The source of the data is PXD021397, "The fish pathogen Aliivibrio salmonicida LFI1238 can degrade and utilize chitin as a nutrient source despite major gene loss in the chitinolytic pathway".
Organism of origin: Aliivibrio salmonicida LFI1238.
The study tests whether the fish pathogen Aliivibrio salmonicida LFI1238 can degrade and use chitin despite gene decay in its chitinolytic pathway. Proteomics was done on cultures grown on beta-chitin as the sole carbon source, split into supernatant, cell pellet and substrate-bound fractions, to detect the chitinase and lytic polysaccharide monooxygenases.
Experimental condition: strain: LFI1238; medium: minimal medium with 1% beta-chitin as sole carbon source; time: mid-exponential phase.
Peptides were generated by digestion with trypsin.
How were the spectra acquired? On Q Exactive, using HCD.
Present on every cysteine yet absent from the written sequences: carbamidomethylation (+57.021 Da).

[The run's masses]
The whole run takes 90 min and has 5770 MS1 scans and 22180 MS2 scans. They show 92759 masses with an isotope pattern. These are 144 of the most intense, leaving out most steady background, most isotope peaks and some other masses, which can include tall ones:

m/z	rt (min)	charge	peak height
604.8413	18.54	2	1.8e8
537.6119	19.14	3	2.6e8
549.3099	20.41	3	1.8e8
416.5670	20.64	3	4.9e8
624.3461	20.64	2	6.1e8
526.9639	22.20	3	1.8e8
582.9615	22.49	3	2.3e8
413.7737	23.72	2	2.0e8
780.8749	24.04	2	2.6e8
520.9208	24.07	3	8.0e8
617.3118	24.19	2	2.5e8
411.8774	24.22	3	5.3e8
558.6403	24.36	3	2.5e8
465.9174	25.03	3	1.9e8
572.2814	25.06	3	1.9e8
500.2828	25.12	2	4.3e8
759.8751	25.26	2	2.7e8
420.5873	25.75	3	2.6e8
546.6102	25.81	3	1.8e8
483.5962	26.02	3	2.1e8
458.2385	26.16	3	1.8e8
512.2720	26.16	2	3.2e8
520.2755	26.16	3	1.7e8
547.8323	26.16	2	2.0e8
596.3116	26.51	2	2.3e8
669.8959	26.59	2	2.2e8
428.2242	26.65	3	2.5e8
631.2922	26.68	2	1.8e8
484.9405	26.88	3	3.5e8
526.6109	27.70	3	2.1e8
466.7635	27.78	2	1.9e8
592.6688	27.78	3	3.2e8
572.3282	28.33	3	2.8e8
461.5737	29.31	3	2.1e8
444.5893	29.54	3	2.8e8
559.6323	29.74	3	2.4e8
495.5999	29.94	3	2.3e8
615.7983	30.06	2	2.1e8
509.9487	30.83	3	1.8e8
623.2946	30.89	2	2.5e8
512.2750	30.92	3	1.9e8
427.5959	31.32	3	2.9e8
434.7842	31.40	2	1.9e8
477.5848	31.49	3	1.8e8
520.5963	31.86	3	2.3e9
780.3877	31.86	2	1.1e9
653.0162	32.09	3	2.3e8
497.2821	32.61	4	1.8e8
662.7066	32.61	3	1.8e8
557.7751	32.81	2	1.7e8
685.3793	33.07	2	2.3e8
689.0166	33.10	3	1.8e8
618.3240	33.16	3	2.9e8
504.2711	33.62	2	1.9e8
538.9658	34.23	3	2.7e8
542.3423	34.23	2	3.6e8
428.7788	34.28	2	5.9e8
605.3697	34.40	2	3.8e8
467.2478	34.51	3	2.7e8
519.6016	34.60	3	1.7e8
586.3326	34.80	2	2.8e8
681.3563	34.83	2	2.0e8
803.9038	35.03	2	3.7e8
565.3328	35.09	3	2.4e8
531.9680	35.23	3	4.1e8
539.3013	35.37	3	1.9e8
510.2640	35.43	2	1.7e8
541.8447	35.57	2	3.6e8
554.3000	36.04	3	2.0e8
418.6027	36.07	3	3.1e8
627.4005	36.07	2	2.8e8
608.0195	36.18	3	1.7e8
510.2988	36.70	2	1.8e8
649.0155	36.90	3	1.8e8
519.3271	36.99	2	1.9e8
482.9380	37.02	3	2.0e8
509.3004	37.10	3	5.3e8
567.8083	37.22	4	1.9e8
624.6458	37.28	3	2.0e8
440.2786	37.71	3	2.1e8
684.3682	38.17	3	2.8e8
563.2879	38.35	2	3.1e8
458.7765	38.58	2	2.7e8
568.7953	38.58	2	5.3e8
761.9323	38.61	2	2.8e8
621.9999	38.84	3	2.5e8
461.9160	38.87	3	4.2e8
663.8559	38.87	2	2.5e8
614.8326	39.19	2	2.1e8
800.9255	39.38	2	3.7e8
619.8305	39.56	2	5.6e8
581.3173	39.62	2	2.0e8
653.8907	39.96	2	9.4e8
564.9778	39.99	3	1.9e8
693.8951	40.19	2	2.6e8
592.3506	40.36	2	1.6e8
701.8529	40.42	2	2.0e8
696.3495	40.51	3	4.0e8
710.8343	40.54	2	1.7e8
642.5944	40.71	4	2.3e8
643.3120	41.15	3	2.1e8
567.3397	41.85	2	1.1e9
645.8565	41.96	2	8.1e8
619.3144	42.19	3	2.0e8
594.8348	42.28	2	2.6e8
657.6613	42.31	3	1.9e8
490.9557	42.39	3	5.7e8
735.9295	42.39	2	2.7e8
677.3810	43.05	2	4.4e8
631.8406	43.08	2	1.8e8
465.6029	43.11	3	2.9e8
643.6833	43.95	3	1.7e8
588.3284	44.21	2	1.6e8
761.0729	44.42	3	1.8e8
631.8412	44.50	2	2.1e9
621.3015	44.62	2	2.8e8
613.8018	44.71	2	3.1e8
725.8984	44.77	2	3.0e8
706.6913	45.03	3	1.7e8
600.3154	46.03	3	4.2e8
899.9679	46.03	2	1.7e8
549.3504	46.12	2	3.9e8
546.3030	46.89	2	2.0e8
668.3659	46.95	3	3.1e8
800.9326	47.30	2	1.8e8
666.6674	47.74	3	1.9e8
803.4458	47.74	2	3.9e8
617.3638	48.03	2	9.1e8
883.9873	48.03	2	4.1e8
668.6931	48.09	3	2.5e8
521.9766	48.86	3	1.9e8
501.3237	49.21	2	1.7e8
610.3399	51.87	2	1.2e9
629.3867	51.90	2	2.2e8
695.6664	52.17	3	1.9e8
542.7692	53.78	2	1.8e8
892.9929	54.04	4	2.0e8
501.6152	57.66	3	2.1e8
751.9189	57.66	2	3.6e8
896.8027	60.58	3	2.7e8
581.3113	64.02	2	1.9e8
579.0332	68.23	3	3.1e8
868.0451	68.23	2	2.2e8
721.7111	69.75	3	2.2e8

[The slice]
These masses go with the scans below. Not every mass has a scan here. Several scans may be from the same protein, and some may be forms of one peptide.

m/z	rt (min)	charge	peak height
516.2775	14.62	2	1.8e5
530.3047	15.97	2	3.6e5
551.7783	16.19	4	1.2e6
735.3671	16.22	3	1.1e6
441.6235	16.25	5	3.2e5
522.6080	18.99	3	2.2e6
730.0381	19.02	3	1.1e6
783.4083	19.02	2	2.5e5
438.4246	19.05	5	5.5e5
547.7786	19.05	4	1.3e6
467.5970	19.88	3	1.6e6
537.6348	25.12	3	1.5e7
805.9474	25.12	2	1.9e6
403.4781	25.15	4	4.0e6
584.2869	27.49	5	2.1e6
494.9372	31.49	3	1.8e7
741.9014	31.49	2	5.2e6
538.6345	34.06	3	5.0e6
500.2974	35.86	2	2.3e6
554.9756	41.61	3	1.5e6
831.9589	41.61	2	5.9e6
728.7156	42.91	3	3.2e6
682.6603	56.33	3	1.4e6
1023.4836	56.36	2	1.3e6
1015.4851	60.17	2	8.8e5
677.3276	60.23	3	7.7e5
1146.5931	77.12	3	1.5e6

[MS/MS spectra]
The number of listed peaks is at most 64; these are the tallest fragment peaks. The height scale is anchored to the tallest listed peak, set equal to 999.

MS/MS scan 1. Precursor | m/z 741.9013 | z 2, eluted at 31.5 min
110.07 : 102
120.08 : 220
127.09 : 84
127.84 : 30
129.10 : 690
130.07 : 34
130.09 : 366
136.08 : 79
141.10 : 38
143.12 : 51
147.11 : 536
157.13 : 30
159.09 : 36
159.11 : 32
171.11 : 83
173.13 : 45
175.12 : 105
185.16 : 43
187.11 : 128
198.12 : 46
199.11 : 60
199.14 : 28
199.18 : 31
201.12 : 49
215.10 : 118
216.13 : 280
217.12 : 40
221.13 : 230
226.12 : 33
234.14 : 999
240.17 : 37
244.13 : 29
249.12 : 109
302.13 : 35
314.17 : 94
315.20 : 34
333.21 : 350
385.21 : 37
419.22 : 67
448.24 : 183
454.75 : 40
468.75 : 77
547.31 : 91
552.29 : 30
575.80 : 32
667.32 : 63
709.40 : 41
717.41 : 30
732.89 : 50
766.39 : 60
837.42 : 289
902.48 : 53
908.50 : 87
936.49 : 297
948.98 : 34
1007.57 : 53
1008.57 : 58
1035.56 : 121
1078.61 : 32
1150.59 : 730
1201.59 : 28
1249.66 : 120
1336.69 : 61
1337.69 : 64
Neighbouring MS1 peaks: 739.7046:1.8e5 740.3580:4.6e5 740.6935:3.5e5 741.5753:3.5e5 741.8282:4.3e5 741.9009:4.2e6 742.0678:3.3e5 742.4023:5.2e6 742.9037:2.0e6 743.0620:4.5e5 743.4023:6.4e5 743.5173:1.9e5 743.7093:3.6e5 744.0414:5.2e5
Hits:
* TFFRDVAVVDVSK: confident
Protein: Lipoprotein (VSAL_II0788, B6ES57)
Explained peaks: y1 (147.11); y2 (234.14); y3 (333.21); y4 (448.24); y5 (547.31); y7 (717.41); b2 (249.12); b4 (552.29); b5 (667.32); b6 (766.39); b7 (837.42); b7^2 (419.22); b8 (936.49); b8^2 (468.75); b9 (1035.56); b10 (1150.59); b10^2 (575.80); b11 (1249.66); b12 (1336.69); y1-H2O (129.10); y1-NH3 (130.09); y2-H2O (216.13); y2-NH3 (217.12); y3-H2O (315.20); a2 (221.13); a8 (908.50); a9 (1007.57); parent-H2O^2 (732.89); int. VA-CO (143.12); int. VS-CO (159.11); int. VA (171.11); int. VS (187.11); int. VV (199.14); int. DV (215.10); int. DVS (302.13); int. VVD (314.17); int. DVAV (385.21); imm F (120.08); a9+i (1008.57); b12+i (1337.69)

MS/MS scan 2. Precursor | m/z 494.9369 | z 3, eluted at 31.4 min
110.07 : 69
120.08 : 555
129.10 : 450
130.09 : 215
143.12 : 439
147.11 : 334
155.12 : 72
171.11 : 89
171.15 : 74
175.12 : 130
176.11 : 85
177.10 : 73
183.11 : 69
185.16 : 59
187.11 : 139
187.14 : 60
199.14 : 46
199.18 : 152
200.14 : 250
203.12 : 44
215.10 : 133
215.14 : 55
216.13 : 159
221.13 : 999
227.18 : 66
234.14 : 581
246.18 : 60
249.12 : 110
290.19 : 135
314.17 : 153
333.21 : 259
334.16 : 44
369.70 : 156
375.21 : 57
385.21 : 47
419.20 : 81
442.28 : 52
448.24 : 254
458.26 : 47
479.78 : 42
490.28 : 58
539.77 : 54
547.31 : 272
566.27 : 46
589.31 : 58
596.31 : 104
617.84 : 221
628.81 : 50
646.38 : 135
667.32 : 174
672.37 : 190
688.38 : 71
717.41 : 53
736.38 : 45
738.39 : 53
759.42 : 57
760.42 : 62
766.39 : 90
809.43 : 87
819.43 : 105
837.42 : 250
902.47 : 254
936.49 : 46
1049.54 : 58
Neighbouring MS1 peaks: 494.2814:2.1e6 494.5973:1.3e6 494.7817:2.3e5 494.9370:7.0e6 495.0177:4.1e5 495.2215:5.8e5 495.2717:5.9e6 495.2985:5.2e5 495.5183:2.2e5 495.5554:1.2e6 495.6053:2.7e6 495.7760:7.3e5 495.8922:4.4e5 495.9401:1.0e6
The same neutral mass as scan 1, at another charge and at about the same time. The peaks in common include scan 1's b7, b8, y1, y2, y3, y4, y5 and y7.
Hits:
* TFFRDVAVVDVSK: confident
Protein: Lipoprotein (VSAL_II0788, B6ES57)
Explained peaks: y1 (147.11); y2 (234.14); y3 (333.21); y4 (448.24); y5 (547.31); y6 (646.38); y7 (717.41); y11^2 (617.84); b2 (249.12); b5 (667.32); b5^2 (334.16); b6 (766.39); b7 (837.42); b8 (936.49); y1-H2O (129.10); y1-NH3 (130.09); y2-H2O (216.13); a2 (221.13); a6 (738.39); a7 (809.43); int. VA-CO (143.12); int. VA (171.11); int. VV-CO (171.15); int. VS (187.11); int. VV (199.14); int. DV (215.10); int. VVD (314.17); int. DVAV (385.21); int. FRD (419.20); int. FFRD (566.27); imm F (120.08)

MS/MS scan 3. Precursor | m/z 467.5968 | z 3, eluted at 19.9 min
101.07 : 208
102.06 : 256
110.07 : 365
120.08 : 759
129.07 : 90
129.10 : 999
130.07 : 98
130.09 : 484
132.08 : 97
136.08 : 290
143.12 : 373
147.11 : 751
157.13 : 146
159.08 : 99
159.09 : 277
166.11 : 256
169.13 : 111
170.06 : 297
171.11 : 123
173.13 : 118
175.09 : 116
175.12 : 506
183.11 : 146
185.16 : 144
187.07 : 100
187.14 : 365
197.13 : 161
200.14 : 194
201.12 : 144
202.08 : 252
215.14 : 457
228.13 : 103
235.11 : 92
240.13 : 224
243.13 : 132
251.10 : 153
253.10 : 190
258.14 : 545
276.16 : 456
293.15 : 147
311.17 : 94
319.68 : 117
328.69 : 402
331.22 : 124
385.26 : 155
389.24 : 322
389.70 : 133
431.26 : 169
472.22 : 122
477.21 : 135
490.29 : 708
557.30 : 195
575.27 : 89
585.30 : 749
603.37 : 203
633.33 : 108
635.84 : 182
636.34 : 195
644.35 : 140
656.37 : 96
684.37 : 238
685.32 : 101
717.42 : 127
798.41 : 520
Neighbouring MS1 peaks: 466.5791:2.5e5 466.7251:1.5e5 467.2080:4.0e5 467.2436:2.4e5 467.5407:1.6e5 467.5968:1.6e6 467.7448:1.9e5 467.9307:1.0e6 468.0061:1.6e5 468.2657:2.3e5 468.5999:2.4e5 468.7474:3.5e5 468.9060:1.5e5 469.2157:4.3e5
Hits:
* IERGEVNITLEK: confident
Protein: DNA methyltransferase (ahdIC, B6EID4)
Explained peaks: y1 (147.11); y2 (276.16); y3 (389.24); y4 (490.29); y5 (603.37); y6 (717.42); y11^2 (644.35); b2 (243.13); b5 (585.30); b5^2 (293.15); b6 (684.37); b7 (798.41); y1-H2O (129.10); y1-NH3 (130.09); y2-H2O (258.14); y11-NH3^2 (635.84); a2 (215.14); a5 (557.30); a6 (656.37); int. ERGE (472.22); imm E (102.06); y11-NH3^2+i (636.34)

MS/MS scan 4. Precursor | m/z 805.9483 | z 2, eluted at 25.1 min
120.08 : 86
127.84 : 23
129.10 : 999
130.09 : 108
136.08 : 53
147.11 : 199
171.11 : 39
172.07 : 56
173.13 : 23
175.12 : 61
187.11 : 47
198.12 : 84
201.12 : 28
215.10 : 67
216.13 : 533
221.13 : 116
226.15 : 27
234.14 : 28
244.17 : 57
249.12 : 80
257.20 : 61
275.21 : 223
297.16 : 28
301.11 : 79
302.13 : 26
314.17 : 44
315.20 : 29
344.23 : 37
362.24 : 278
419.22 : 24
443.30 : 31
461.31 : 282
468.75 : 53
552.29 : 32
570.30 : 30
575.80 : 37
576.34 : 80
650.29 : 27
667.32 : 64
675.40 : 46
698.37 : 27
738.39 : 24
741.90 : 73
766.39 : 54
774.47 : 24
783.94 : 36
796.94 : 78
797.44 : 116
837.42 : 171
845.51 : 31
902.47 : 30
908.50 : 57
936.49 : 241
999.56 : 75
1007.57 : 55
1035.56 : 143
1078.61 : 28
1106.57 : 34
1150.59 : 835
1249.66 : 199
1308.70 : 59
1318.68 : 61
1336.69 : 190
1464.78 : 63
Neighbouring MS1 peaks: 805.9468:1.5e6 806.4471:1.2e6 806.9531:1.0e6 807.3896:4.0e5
Compared with scan 2, the neutral mass is about 128.09 Da heavier. Shared peaks include that scan's b2, b5, b6, b7, b8 and y1. Shifted by that mass: scan 2's y2 to 362.24 (y3 here), y3 to 461.31 (y4 here), y4 to 576.34 (y5 here), y5 to 675.40 (y6 here), y6 to 774.47 (y7 here).
Hits:
* TFFRDVAVVDVSKK: confident
Protein: Lipoprotein (VSAL_II0788, B6ES57)
Explained peaks: y1 (147.11); y2 (275.21); y3 (362.24); y4 (461.31); y5 (576.34); y6 (675.40); y7 (774.47); y8 (845.51); b2 (249.12); b4 (552.29); b5 (667.32); b6 (766.39); b7 (837.42); b7^2 (419.22); b8 (936.49); b8^2 (468.75); b9 (1035.56); b10 (1150.59); b10^2 (575.80); b11 (1249.66); b12 (1336.69); b13 (1464.78); y1-H2O (129.10); y1-NH3 (130.09); y2-H2O (257.20); y3-H2O (344.23); y4-H2O (443.30); b5-NH3 (650.29); b12-H2O (1318.68); a2 (221.13); a6 (738.39); a8 (908.50); a9 (1007.57); a12 (1308.70); parent-H2O^2 (796.94); int. VA (171.11); int. VS (187.11); int. SK-H2O (198.12); int. DV (215.10); int. SK (216.13); int. DVS (302.13); int. VVD (314.17); int. VSK (315.20); imm F (120.08); parent-H2O^2+i (797.44)

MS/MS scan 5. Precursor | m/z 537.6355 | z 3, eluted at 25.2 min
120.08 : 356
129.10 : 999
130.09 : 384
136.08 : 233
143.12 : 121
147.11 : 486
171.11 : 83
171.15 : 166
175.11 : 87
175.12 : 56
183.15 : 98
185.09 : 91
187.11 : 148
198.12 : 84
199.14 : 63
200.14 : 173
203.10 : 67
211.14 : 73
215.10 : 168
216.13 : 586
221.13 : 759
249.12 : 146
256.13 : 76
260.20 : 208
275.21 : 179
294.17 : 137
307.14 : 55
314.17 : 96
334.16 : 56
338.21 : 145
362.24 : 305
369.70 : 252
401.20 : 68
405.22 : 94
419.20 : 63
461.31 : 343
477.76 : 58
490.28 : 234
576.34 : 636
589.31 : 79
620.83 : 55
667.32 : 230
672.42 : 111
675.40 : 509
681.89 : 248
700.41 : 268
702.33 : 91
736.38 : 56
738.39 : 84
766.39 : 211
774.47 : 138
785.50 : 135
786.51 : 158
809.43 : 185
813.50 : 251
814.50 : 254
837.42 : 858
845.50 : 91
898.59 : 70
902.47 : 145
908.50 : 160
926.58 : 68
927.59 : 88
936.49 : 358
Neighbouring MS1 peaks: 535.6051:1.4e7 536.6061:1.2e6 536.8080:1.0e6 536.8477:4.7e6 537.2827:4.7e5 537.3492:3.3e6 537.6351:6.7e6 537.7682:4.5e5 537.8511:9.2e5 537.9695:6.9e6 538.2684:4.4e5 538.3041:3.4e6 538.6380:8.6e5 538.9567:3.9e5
Same neutral mass as scan 4, at another charge and at about the same time. The peaks in common include that scan's b8, y1, y2, y3, y4, y5, y6 and y7.
Hits:
* TFFRDVAVVDVSKK: confident
Protein: Lipoprotein (VSAL_II0788, B6ES57)
Explained peaks: y1 (147.11); y2 (275.21); y3 (362.24); y4 (461.31); y5 (576.34); y6 (675.40); y6^2 (338.21); y7 (774.47); y12^2 (681.89); b2 (249.12); b5 (667.32); b5^2 (334.16); b6 (766.39); b7 (837.42); b8 (936.49); y1-H2O (129.10); y1-NH3 (130.09); a2 (221.13); a6 (738.39); a7 (809.43); a8 (908.50); int. VA-CO (143.12); int. VA (171.11); int. VV-CO (171.15); int. VS (187.11); int. SK-H2O (198.12); int. VV (199.14); int. DV (215.10); int. SK (216.13); int. VVD (314.17); int. VDVS (401.20); int. FRD (419.20); imm F (120.08)

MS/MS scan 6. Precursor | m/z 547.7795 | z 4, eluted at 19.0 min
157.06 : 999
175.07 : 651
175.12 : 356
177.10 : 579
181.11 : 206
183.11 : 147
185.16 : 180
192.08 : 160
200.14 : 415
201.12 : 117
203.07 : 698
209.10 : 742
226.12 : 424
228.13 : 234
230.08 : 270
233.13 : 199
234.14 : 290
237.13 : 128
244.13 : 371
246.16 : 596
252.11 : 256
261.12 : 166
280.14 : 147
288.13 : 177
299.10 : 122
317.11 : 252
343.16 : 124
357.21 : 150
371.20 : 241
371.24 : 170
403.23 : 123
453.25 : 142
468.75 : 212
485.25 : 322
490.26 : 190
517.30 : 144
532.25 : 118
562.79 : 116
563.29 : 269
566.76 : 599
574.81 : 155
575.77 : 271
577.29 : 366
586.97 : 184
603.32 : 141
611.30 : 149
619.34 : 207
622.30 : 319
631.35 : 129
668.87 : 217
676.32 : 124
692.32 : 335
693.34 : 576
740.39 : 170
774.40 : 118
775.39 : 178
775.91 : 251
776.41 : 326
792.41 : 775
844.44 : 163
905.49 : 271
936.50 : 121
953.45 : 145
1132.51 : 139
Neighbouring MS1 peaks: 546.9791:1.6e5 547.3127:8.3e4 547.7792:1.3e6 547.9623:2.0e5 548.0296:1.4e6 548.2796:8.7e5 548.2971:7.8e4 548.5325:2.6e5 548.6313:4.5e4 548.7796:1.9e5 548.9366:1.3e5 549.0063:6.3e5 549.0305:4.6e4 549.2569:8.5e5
Hits:
* SDNLAHASMIDKIVAHNHSK: confident
Protein: FAD assembly factor SdhE (VSAL_I2534, B6EKN8)
Explained peaks: y2 (234.14); y3 (371.20); y4 (485.25); y5 (622.30); y6 (693.34); y7 (792.41); y8 (905.49); y8^2 (453.25); y9^2 (517.30); y10^2 (574.81); y11^2 (631.35); y13^2 (740.39); y14^2 (775.91); y15^2 (844.44); y15^3 (563.29); y16^3 (586.97); y17^2 (936.50); y17^4 (468.75); b2 (203.07); b3 (317.11); y3-H2O^2 (177.10); y6-NH3 (676.32); y7-H2O (774.40); y7-NH3 (775.39); b3-H2O (299.10); a2 (175.07); int. AH-CO (181.11); int. NL-CO (200.14); int. AH (209.10); int. NL (228.13); int. DN (230.08); int. DK (244.13); int. HN (252.11); int. AHA (280.14); int. DNL (343.16); int. IDK (357.21); y14^2+i (776.41)

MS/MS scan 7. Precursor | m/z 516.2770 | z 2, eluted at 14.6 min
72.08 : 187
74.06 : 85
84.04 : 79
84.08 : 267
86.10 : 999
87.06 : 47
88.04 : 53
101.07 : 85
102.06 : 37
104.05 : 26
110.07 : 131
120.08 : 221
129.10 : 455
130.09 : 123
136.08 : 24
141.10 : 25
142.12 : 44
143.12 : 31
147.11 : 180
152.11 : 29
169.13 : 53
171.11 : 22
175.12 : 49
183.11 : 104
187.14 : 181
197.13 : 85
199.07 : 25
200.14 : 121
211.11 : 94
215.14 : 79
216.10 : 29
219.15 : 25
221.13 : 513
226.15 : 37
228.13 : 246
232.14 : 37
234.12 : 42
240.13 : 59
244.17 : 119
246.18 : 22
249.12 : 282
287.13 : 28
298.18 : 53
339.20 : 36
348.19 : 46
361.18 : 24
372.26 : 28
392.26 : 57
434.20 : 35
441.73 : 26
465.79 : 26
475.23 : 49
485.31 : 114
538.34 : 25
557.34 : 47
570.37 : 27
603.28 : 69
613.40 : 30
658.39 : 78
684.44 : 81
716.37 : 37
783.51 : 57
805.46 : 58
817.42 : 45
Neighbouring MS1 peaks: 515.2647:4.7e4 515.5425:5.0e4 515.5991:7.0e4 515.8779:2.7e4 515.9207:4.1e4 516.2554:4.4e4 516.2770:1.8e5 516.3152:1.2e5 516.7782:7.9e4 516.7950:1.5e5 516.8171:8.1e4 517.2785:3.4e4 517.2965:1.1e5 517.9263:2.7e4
Hits:
* LTTLQNEGR: confident
Protein: YCII-related domain-containing protein (VSAL_I1145, B6EJ99)
Explained peaks: y1 (175.12); y2 (232.14); y3 (361.18); y4 (475.23); y5 (603.28); y6 (716.37); y7 (817.42); b2 (215.14); b2-H2O (197.13); b3-H2O (298.18); a2 (187.14); imm T (74.06); imm E-H2O (84.04); imm L/I (86.10); imm N (87.06); imm Q (101.07); imm E (102.06)
Another precursor seems to contribute: TFVAKPAAVK [z=2] - y1 (147.11); y2 (246.18); b2 (249.12); b3 (348.19); y5 (485.31); y6 (613.40); y7 (684.44); y8 (783.51)

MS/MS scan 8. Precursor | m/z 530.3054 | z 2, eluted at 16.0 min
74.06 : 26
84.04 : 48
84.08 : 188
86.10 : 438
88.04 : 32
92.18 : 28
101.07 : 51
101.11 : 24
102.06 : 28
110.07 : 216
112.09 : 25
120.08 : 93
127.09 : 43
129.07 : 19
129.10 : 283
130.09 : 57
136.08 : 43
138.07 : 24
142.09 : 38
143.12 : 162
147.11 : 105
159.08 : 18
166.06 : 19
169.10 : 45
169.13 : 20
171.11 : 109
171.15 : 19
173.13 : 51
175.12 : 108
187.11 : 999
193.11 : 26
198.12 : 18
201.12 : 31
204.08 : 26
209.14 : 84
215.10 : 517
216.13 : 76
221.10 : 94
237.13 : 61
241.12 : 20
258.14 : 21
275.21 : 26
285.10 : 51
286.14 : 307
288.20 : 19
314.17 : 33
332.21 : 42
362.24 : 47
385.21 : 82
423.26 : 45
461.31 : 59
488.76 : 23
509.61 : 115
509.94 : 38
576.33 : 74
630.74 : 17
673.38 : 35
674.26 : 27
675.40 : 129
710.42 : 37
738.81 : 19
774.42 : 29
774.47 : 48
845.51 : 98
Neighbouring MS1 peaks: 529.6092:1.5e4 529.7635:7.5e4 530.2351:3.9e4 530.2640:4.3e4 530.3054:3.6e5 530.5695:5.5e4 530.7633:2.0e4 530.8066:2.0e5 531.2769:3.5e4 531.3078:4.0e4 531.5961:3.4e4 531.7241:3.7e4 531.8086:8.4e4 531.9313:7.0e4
Relative to scan 4, the neutral mass is about 551.29 Da lighter. Recurring here: that scan's y1, y2, y3, y4, y5, y6, y7 and y8. Moved by the same mass: scan 4's b6 to 215.10 (b2 here), b7 to 286.14 (b3 here), b8 to 385.21 (b4 here).
Hits:
* DVAVVDVSKK: confident
Protein: Lipoprotein (VSAL_II0788, B6ES57)
Explained peaks: y1 (147.11); y2 (275.21); y3 (362.24); y4 (461.31); y5 (576.33); y6 (675.40); y7 (774.47); y8 (845.51); y8^2 (423.26); b2 (215.10); b3 (286.14); b4 (385.21); y1-H2O (129.10); y1-NH3 (130.09); a1 (88.04); a2 (187.11); a3 (258.14); int. VA-CO (143.12); int. VA (171.11); int. SK-H2O (198.12); int. SK (216.13); int. VVD (314.17); imm K-NH3 (84.08); imm K (101.11)

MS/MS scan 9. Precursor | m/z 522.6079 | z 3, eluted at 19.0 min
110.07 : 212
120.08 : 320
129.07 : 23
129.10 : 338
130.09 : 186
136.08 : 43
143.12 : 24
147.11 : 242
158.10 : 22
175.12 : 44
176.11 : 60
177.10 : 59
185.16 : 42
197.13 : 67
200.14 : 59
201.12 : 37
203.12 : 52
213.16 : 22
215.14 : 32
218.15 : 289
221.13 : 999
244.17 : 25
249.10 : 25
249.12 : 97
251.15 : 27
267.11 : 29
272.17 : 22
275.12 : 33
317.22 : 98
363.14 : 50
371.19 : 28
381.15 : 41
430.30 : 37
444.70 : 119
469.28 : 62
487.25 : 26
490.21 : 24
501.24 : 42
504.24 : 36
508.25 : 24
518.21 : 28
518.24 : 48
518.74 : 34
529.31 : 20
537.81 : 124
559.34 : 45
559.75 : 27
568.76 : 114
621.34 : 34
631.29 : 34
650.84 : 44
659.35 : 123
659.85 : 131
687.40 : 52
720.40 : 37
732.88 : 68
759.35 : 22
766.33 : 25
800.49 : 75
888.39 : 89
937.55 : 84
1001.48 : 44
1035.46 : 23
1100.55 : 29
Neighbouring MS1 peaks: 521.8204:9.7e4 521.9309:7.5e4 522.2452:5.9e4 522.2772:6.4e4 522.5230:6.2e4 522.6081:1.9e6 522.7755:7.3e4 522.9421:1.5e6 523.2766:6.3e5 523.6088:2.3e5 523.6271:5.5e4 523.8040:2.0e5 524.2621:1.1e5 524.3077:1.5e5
Hits:
* TFNEHHLQEIVAK: confident
Protein: Pyrroline-5-carboxylate reductase (proC, B6EMU8)
Explained peaks: y1 (147.11); y2 (218.15); y3 (317.22); y4 (430.30); y5 (559.34); y6 (687.40); y7 (800.49); y8 (937.55); y8^2 (469.28); y9^2 (537.81); y11^2 (659.35); y12^2 (732.88); b2 (249.12); b6 (766.33); b8^2 (504.24); b9^2 (568.76); y1-H2O (129.10); y1-NH3 (130.09); y2-H2O (200.14); y2-NH3 (201.12); y11-NH3^2 (650.84); b9-H2O^2 (559.75); a2 (221.13); int. IV-CO (185.16); int. IV (213.16); int. EH-H2O (249.10); int. HL (251.15); int. EH (267.11); int. HH (275.12); int. NEH-H2O (363.14); int. LQE (371.19); int. NEH (381.15); int. HLQE (508.25); int. NEHH (518.21); imm H (110.07); imm F (120.08); y11^2+i (659.85)

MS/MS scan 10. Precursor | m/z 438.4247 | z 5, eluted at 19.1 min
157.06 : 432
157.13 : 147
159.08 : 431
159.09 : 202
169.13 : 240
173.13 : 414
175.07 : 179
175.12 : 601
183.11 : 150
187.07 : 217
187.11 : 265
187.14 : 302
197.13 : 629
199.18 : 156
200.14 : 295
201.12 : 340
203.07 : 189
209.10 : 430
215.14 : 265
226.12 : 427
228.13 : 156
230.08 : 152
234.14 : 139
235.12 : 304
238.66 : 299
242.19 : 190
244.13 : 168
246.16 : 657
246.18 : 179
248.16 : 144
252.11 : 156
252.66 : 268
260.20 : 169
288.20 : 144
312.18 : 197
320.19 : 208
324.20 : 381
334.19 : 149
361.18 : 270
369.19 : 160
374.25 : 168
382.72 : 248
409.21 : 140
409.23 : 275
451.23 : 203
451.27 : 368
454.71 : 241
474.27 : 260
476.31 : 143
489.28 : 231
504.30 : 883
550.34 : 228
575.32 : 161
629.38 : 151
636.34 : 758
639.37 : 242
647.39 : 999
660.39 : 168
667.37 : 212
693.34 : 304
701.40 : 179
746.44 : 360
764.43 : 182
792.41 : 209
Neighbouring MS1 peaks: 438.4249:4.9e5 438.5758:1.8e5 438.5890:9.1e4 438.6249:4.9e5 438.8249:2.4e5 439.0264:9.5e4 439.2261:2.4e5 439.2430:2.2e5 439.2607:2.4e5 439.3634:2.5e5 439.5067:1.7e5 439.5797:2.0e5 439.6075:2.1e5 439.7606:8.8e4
The same neutral mass as scan 6, at another charge and at about the same time. Recurring here: that scan's b2, y2, y6 and y7.
Hits:
* SDNLAHASMIDKIVAHNHSK: tentative
Protein: FAD assembly factor SdhE (VSAL_I2534, B6EKN8), if the peptide is right
Explained peaks: y2 (234.14); y6 (693.34); y7 (792.41); b2 (203.07); a2 (175.07)
Another precursor seems to contribute: LRPHYPVLYR [z=3] - y1 (175.12); y3 (451.27); b4 (504.30); y4 (550.34); y5 (647.39); b5 (667.37)

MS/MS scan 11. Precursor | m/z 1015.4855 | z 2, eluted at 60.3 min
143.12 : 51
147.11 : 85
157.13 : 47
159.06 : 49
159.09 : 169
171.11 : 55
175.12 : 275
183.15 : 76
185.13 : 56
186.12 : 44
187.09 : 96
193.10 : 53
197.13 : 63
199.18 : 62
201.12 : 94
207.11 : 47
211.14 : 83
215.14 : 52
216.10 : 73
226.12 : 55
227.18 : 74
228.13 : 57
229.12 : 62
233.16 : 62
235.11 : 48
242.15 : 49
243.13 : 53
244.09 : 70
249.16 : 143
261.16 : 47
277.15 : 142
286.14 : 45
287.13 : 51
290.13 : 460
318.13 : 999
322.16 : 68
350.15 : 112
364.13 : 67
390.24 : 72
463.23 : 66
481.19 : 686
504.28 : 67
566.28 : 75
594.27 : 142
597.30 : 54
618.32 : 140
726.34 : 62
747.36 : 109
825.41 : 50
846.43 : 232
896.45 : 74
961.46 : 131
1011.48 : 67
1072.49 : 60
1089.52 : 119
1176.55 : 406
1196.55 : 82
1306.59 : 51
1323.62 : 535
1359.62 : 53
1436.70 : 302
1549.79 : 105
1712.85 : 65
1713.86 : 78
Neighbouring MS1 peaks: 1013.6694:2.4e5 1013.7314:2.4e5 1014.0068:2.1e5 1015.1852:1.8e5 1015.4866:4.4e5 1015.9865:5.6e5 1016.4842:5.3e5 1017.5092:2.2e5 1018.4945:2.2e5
Hits:
* MWYIIFSQDVENSLER: confident
Protein: YCII-related domain-containing protein (VSAL_I1145, B6EJ99)
Explained peaks: y1 (175.12); y4 (504.28); y5 (618.32); y6 (747.36); y7 (846.43); y8 (961.46); y9 (1089.52); y10 (1176.55); y11 (1323.62); y12 (1436.70); y13 (1549.79); y14 (1712.85); b2 (318.13); b3 (481.19); b4 (594.27); y2-NH3 (287.13); y9-NH3 (1072.49); y11-NH3 (1306.59); a2 (290.13); a4 (566.28); int. II-CO (199.18); int. SL (201.12); int. FS-CO (207.11); int. LE-CO (215.14); int. SQ (216.10); int. II (227.18); int. VE (229.12); int. IF-CO (233.16); int. FS (235.11); int. LE (243.13); int. QD (244.09); int. YI-CO (249.16); int. IF (261.16); int. YI (277.15); int. WY-CO (322.16); int. WY (350.15); int. YII (390.24); int. WYI (463.23); imm W (159.09); y14+i (1713.86)

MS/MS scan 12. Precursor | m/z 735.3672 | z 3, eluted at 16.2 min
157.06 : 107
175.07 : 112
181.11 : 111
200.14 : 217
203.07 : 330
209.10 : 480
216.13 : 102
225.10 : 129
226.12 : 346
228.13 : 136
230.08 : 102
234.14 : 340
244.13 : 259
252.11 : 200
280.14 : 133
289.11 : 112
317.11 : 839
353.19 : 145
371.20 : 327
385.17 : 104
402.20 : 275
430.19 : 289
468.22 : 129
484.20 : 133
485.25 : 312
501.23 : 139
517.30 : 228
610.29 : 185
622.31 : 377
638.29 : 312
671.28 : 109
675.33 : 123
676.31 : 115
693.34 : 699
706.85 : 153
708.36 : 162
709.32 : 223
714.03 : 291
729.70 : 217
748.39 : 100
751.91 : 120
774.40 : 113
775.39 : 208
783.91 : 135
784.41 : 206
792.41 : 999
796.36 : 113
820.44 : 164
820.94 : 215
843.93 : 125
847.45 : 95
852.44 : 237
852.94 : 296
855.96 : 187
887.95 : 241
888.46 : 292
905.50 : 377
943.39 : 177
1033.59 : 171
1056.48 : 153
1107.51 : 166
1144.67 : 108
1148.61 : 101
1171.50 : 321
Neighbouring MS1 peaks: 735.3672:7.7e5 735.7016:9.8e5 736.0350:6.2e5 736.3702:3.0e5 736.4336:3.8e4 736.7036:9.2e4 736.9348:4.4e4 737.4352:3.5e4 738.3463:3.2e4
Relative to scan 6, the neutral mass is about 15.99 Da heavier. The peaks in common include that scan's y2, y3, y4, y5, y6, y7, y8 and y9^2. Moved by the same mass, divided by the ion's charge: that scan's y13^2 to 748.39, y14^2 to 783.91, y15^2 to 852.44.
Hits:
* SDNLAHASM[+15.9949]IDKIVAHNHSK: confident
Protein: FAD assembly factor SdhE (VSAL_I2534, B6EKN8)
Explained peaks: y2 (234.14); y3 (371.20); y4 (485.25); y5 (622.31); y6 (693.34); y7 (792.41); y8 (905.50); y9 (1033.59); y9^2 (517.30); y10 (1148.61); y13^2 (748.39); y14^2 (783.91); y15^2 (852.44); y16^2 (887.95); b2 (203.07); b3 (317.11); b4 (430.19); b5 (501.23); b6 (638.29); b7 (709.32); b8 (796.36); b9 (943.39); b10 (1056.48); b11 (1171.50); b13^2 (706.85); y2-H2O (216.13); y3-H2O (353.19); y4-NH3 (468.22); y6-H2O (675.33); y6-NH3 (676.31); y7-H2O (774.40); y7-NH3 (775.39); y14-CH4SO^2 (751.91); y15-CH4SO^2 (820.44); y15-NH3^2 (843.93); y16-CH4SO^2 (855.96); b5-NH3 (484.20); b11-CH4SO (1107.51); a2 (175.07); a3 (289.11); a4 (402.20); a6 (610.29); parent-CH4SO^3 (714.03); parent-NH3^3 (729.70); int. AH-CO (181.11); int. NL-CO (200.14); int. AH (209.10); int. HS (225.10); int. NL (228.13); int. DN (230.08); int. DK (244.13); int. HN (252.11); int. AHA (280.14); y14^2+i (784.41); y15-CH4SO^2+i (820.94); y15^2+i (852.94); y16^2+i (888.46)

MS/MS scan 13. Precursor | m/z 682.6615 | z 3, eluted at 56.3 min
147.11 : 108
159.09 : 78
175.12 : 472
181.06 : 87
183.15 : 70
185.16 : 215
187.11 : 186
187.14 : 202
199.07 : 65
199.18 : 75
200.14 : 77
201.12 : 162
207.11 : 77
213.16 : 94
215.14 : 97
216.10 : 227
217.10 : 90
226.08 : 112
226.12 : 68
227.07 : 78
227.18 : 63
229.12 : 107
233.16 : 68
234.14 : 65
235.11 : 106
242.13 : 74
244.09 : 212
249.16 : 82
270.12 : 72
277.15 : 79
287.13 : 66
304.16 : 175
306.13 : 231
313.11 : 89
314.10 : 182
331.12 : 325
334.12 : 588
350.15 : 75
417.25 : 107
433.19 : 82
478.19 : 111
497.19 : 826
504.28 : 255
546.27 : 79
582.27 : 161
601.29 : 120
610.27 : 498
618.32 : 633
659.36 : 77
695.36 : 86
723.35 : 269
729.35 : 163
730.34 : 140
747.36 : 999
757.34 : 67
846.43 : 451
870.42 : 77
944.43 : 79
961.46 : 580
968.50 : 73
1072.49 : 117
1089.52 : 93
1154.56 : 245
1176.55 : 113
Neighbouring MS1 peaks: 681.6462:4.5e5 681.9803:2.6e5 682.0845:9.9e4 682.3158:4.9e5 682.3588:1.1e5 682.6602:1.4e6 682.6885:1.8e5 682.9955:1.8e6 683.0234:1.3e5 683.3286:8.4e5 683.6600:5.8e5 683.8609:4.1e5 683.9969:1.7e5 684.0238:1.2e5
Compared with scan 11, this peptide measures about 16.01 Da heavier. Recurring here: that scan's y1, y4, y5, y6, y7, y8, y9 and y10. Moved by the same mass: scan 11's b3 to 497.19, b4 to 610.27.
Hits:
* M[+15.9949]WYIIFSQDVENSLER: confident
Protein: YCII-related domain-containing protein (VSAL_I1145, B6EJ99)
Explained peaks: y1 (175.12); y2 (304.16); y3 (417.25); y4 (504.28); y5 (618.32); y6 (747.36); y7 (846.43); y8 (961.46); y9 (1089.52); y10 (1176.55); b2 (334.12); b3 (497.19); b4 (610.27); b5 (723.35); b6 (870.42); y2-NH3 (287.13); y5-NH3 (601.29); y6-H2O (729.35); y6-NH3 (730.34); y8-NH3 (944.43); y9-NH3 (1072.49); b2-CH4SO (270.12); b3-CH4SO (433.19); b4-CH4SO (546.27); b5-CH4SO (659.36); a2 (306.13); a4 (582.27); a5 (695.36); int. II-CO (199.18); int. SL (201.12); int. FS-CO (207.11); int. SQ (216.10); int. FS-H2O (217.10); int. II (227.18); int. VE (229.12); int. FS (235.11); int. QD (244.09); int. YI-CO (249.16); int. YI (277.15); int. SQD-H2O (313.11); int. SQD (331.12); int. WY (350.15); int. FSQD (478.19); imm W (159.09)

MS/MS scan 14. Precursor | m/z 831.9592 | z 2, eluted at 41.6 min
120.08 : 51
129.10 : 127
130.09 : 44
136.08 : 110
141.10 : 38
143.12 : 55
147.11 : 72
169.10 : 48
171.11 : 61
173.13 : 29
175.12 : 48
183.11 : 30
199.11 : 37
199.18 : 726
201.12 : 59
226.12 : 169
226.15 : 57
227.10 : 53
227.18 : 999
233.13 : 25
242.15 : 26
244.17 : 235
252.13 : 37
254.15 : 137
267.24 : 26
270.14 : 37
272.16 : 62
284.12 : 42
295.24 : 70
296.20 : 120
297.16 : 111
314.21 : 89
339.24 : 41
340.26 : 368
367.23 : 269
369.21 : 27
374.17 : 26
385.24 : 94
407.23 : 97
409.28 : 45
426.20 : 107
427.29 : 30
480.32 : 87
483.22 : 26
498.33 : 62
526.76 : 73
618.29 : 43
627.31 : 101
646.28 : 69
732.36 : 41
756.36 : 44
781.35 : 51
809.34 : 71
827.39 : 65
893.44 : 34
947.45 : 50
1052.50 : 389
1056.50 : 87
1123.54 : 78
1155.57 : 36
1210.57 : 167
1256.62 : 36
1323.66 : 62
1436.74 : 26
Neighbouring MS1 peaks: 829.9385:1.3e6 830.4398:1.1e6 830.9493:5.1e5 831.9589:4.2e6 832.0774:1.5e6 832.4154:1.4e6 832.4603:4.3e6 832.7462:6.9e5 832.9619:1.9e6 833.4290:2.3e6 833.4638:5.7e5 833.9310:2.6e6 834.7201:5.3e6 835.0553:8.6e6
Hits:
* LILLSAPQAEGYYPK: confident
Protein: Acetyltransferase (VSAL_I1419, B6EKT1)
Explained peaks: y1 (147.11); y2 (244.17); y3 (407.23); y5 (627.31); y6 (756.36); y7 (827.39); y9 (1052.50); y9^2 (526.76); y10 (1123.54); y11 (1210.57); y12 (1323.66); y13 (1436.74); b2 (227.18); b3 (340.26); y1-H2O (129.10); y1-NH3 (130.09); y2-H2O (226.15); a2 (199.18); int. AP-CO (141.10); int. AP (169.10); int. LS-CO (173.13); int. LS-H2O (183.11); int. LS (201.12); int. PQ (226.12); int. LSA-H2O (254.15); int. LSA (272.16); int. LLS-H2O (296.20); int. APQ (297.16); int. LLS (314.21); int. LSAP (369.21); int. LLSA (385.24); int. PQAE (426.20); int. ILLS (427.29); int. PQAEG (483.22); int. PQAEGY (646.28); imm Y (136.08)

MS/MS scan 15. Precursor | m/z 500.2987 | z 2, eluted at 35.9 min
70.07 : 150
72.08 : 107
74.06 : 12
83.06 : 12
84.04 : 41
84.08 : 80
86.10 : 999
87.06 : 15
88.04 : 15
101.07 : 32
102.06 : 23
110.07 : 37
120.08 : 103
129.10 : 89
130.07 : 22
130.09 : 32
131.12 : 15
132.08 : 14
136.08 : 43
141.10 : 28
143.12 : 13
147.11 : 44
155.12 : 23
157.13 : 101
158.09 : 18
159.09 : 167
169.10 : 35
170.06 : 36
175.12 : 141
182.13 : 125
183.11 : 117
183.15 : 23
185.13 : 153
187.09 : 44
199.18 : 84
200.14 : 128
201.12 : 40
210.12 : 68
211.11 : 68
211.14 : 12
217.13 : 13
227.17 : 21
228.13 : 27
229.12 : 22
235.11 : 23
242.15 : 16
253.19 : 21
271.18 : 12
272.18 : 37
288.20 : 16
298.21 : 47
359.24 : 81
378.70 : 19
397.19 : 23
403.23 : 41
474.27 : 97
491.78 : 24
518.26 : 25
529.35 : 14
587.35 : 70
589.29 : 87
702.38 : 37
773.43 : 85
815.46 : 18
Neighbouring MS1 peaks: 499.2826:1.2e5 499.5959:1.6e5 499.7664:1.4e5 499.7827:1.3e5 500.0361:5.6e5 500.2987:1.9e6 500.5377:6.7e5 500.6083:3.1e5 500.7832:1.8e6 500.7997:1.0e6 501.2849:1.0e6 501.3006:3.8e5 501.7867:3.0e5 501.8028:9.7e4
Hits:
* LALIADIDR: fairly confident
Protein: DNA methyltransferase (ahdIC, B6EID4)
Explained peaks: y1 (175.12); y3 (403.23); y4 (518.26); y5 (589.29); y6 (702.38); y7 (815.46); b2 (185.13); b3 (298.21); y1-NH3 (158.09); a2 (157.13); parent-NH3^2 (491.78); int. LI-CO (199.18); int. DI-CO (201.12); int. LI (227.17); int. DI (229.12); imm L/I (86.10); imm D (88.04)

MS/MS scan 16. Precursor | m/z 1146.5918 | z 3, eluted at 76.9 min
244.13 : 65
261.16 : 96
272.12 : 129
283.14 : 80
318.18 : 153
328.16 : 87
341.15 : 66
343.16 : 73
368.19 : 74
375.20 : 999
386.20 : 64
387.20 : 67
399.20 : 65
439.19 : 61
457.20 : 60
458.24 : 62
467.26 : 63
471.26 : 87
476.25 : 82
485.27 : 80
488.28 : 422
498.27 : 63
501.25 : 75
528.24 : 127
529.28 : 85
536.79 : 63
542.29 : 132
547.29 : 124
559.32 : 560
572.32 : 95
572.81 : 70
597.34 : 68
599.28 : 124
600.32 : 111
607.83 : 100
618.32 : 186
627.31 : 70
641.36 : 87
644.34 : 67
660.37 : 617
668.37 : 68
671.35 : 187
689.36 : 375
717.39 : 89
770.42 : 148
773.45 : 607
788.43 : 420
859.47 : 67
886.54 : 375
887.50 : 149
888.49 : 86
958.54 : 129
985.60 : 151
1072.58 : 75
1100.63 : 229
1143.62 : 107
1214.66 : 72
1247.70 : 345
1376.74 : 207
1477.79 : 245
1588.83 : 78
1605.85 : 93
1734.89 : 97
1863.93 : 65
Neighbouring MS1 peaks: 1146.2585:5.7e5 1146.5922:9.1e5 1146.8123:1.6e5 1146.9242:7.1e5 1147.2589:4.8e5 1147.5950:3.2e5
Hits: unknown

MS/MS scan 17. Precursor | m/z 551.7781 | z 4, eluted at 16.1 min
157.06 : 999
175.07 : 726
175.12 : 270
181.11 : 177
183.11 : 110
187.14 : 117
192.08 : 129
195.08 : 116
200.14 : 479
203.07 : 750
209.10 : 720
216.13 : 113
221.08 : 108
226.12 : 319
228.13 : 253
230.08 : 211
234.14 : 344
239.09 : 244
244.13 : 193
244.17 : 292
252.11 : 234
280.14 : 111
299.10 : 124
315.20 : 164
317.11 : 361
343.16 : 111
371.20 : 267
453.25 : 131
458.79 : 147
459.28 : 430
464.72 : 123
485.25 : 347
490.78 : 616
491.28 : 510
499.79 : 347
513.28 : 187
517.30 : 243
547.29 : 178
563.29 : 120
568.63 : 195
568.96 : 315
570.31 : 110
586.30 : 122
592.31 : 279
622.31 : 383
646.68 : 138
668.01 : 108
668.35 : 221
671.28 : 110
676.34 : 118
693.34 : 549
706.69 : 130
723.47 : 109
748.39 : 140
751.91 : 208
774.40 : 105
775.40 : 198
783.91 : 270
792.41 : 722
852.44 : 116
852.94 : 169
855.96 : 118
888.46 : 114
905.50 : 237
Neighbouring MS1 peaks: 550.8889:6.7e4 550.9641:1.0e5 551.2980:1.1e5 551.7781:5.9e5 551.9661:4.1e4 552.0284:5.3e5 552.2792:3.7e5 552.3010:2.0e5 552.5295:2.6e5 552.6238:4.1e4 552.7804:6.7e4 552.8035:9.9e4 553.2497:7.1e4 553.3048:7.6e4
The same neutral mass as scan 12, at another charge and at about the same time. Recurring here: that scan's y5, y6, y7, y8, y9^2, y13^2, y14^2 and y15^2.
Hits:
* SDNLAHASM[+15.9949]IDKIVAHNHSK: confident
Protein: FAD assembly factor SdhE (VSAL_I2534, B6EKN8)
Explained peaks: y2 (234.14); y3 (371.20); y4 (485.25); y5 (622.31); y6 (693.34); y7 (792.41); y8 (905.50); y8^2 (453.25); y9^2 (517.30); y13^2 (748.39); y14^2 (783.91); y15^2 (852.44); y15^3 (568.63); y16^3 (592.31); y18^3 (668.01); b2 (203.07); b3 (317.11); y2-H2O (216.13); y7-H2O (774.40); y8-NH3 (888.46); y14-CH4SO^2 (751.91); b3-H2O (299.10); a2 (175.07); int. AH-CO (181.11); int. NL-CO (200.14); int. AH (209.10); int. NL (228.13); int. DN (230.08); int. DK (244.13); int. HN (252.11); int. AHA (280.14); int. DNL (343.16); y15^3+i (568.96); y18^3+i (668.35); y15^2+i (852.94)

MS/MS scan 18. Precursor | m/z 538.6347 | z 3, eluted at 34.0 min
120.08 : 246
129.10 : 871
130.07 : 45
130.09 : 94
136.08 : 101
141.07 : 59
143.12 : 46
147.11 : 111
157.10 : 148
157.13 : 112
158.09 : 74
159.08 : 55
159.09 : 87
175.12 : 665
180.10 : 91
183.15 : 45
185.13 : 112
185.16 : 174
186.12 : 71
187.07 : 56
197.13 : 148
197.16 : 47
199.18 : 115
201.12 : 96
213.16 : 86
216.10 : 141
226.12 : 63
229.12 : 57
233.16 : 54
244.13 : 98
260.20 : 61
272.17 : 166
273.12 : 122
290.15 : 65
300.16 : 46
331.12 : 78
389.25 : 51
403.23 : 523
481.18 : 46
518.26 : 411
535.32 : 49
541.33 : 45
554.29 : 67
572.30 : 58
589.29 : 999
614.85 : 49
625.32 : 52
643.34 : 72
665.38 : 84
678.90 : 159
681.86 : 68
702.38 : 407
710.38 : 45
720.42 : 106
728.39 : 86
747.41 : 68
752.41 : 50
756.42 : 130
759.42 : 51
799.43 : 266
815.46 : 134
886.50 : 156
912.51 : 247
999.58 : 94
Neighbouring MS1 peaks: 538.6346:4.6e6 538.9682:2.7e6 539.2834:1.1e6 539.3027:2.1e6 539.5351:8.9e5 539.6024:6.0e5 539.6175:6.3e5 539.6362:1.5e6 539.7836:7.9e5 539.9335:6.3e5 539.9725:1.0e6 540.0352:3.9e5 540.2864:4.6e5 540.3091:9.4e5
Relative to scan 15, the neutral mass is about 614.30 Da heavier. Shared peaks include scan 15's y1, y3, y4, y5, y6 and y7. Shifted by that mass: that scan's b2 to 799.43 (b8 here), b3 to 912.51 (b9 here).
Hits:
* GVSQDKLALIADIDR: confident
Protein: DNA methyltransferase (ahdIC, B6EID4)
Explained peaks: y1 (175.12); y2 (290.15); y3 (403.23); y4 (518.26); y5 (589.29); y6 (702.38); y7 (815.46); y8 (886.50); y9 (999.58); b2 (157.10); b3 (244.13); b7 (728.39); b8 (799.43); b9 (912.51); y1-NH3 (158.09); y2-NH3 (273.12); b3-H2O (226.12); b7-H2O (710.38); a2 (129.10); int. LA-CO (157.13); int. AD-CO (159.08); int. LA (185.13); int. AD (187.07); int. DI-CO (201.12); int. SQ (216.10); int. DI (229.12); int. IAD (300.16); int. SQD (331.12)

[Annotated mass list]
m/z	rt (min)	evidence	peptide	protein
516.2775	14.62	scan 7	LTTLQNEGR	YCII-related domain-containing protein (B6EJ99)
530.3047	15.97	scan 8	DVAVVDVSKK	Lipoprotein (B6ES57)
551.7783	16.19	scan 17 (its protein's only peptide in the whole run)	SDNLAHASM[+15.9949]IDKIVAHNHSK	FAD assembly factor SdhE (B6EKN8) (rests on one peptide)
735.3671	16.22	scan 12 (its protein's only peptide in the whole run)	SDNLAHASM[+15.9949]IDKIVAHNHSK	FAD assembly factor SdhE (B6EKN8) (rests on one peptide)
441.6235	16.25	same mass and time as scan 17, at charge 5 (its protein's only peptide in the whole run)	SDNLAHASM[+15.9949]IDKIVAHNHSK	FAD assembly factor SdhE (B6EKN8) (rests on one peptide)
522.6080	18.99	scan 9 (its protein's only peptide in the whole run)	TFNEHHLQEIVAK	proC (rests on one peptide)
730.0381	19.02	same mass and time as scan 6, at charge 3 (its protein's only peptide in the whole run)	SDNLAHASMIDKIVAHNHSK	FAD assembly factor SdhE (B6EKN8) (rests on one peptide)
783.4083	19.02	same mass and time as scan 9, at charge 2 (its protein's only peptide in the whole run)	TFNEHHLQEIVAK	proC (rests on one peptide)
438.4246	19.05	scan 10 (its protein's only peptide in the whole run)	SDNLAHASMIDKIVAHNHSK (uncertain)	FAD assembly factor SdhE (B6EKN8), if the peptide is right (rests on one peptide)
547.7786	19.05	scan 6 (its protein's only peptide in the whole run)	SDNLAHASMIDKIVAHNHSK	FAD assembly factor SdhE (B6EKN8) (rests on one peptide)
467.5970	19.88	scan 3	IERGEVNITLEK	ahdIC
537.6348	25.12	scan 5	TFFRDVAVVDVSKK	Lipoprotein (B6ES57)
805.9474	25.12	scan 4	TFFRDVAVVDVSKK	Lipoprotein (B6ES57)
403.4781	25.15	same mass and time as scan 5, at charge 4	TFFRDVAVVDVSKK	Lipoprotein (B6ES57)
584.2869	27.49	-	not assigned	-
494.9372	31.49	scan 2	TFFRDVAVVDVSK	Lipoprotein (B6ES57)
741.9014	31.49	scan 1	TFFRDVAVVDVSK	Lipoprotein (B6ES57)
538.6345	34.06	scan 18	GVSQDKLALIADIDR	ahdIC
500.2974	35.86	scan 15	LALIADIDR	ahdIC
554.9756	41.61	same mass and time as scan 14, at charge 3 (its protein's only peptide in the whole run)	LILLSAPQAEGYYPK	Acetyltransferase (B6EKT1) (rests on one peptide)
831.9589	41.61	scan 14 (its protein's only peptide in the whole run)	LILLSAPQAEGYYPK	Acetyltransferase (B6EKT1) (rests on one peptide)
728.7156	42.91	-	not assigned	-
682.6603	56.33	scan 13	M[+15.9949]WYIIFSQDVENSLER	YCII-related domain-containing protein (B6EJ99)
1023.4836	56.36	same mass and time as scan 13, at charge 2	M[+15.9949]WYIIFSQDVENSLER	YCII-related domain-containing protein (B6EJ99)
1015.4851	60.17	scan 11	MWYIIFSQDVENSLER	YCII-related domain-containing protein (B6EJ99)
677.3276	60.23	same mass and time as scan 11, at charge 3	MWYIIFSQDVENSLER	YCII-related domain-containing protein (B6EJ99)
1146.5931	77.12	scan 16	not assigned	-

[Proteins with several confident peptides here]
- Scans 1, 2, 4, 5 and 8: 3 peptides of Lipoprotein (VSAL_II0788, B6ES57). These scans cover residues 199-212 of its 222 residues.
- Scans 3, 15 and 18: 3 peptides of DNA methyltransferase (ahdIC, B6EID4). These scans cover residues 20-34 and 40-51 of its 70 residues.
- Scans 7, 11 and 13: 2 peptides of YCII-related domain-containing protein (VSAL_I1145, B6EJ99). These scans cover residues 1-16 and 28-36 of its 100 residues.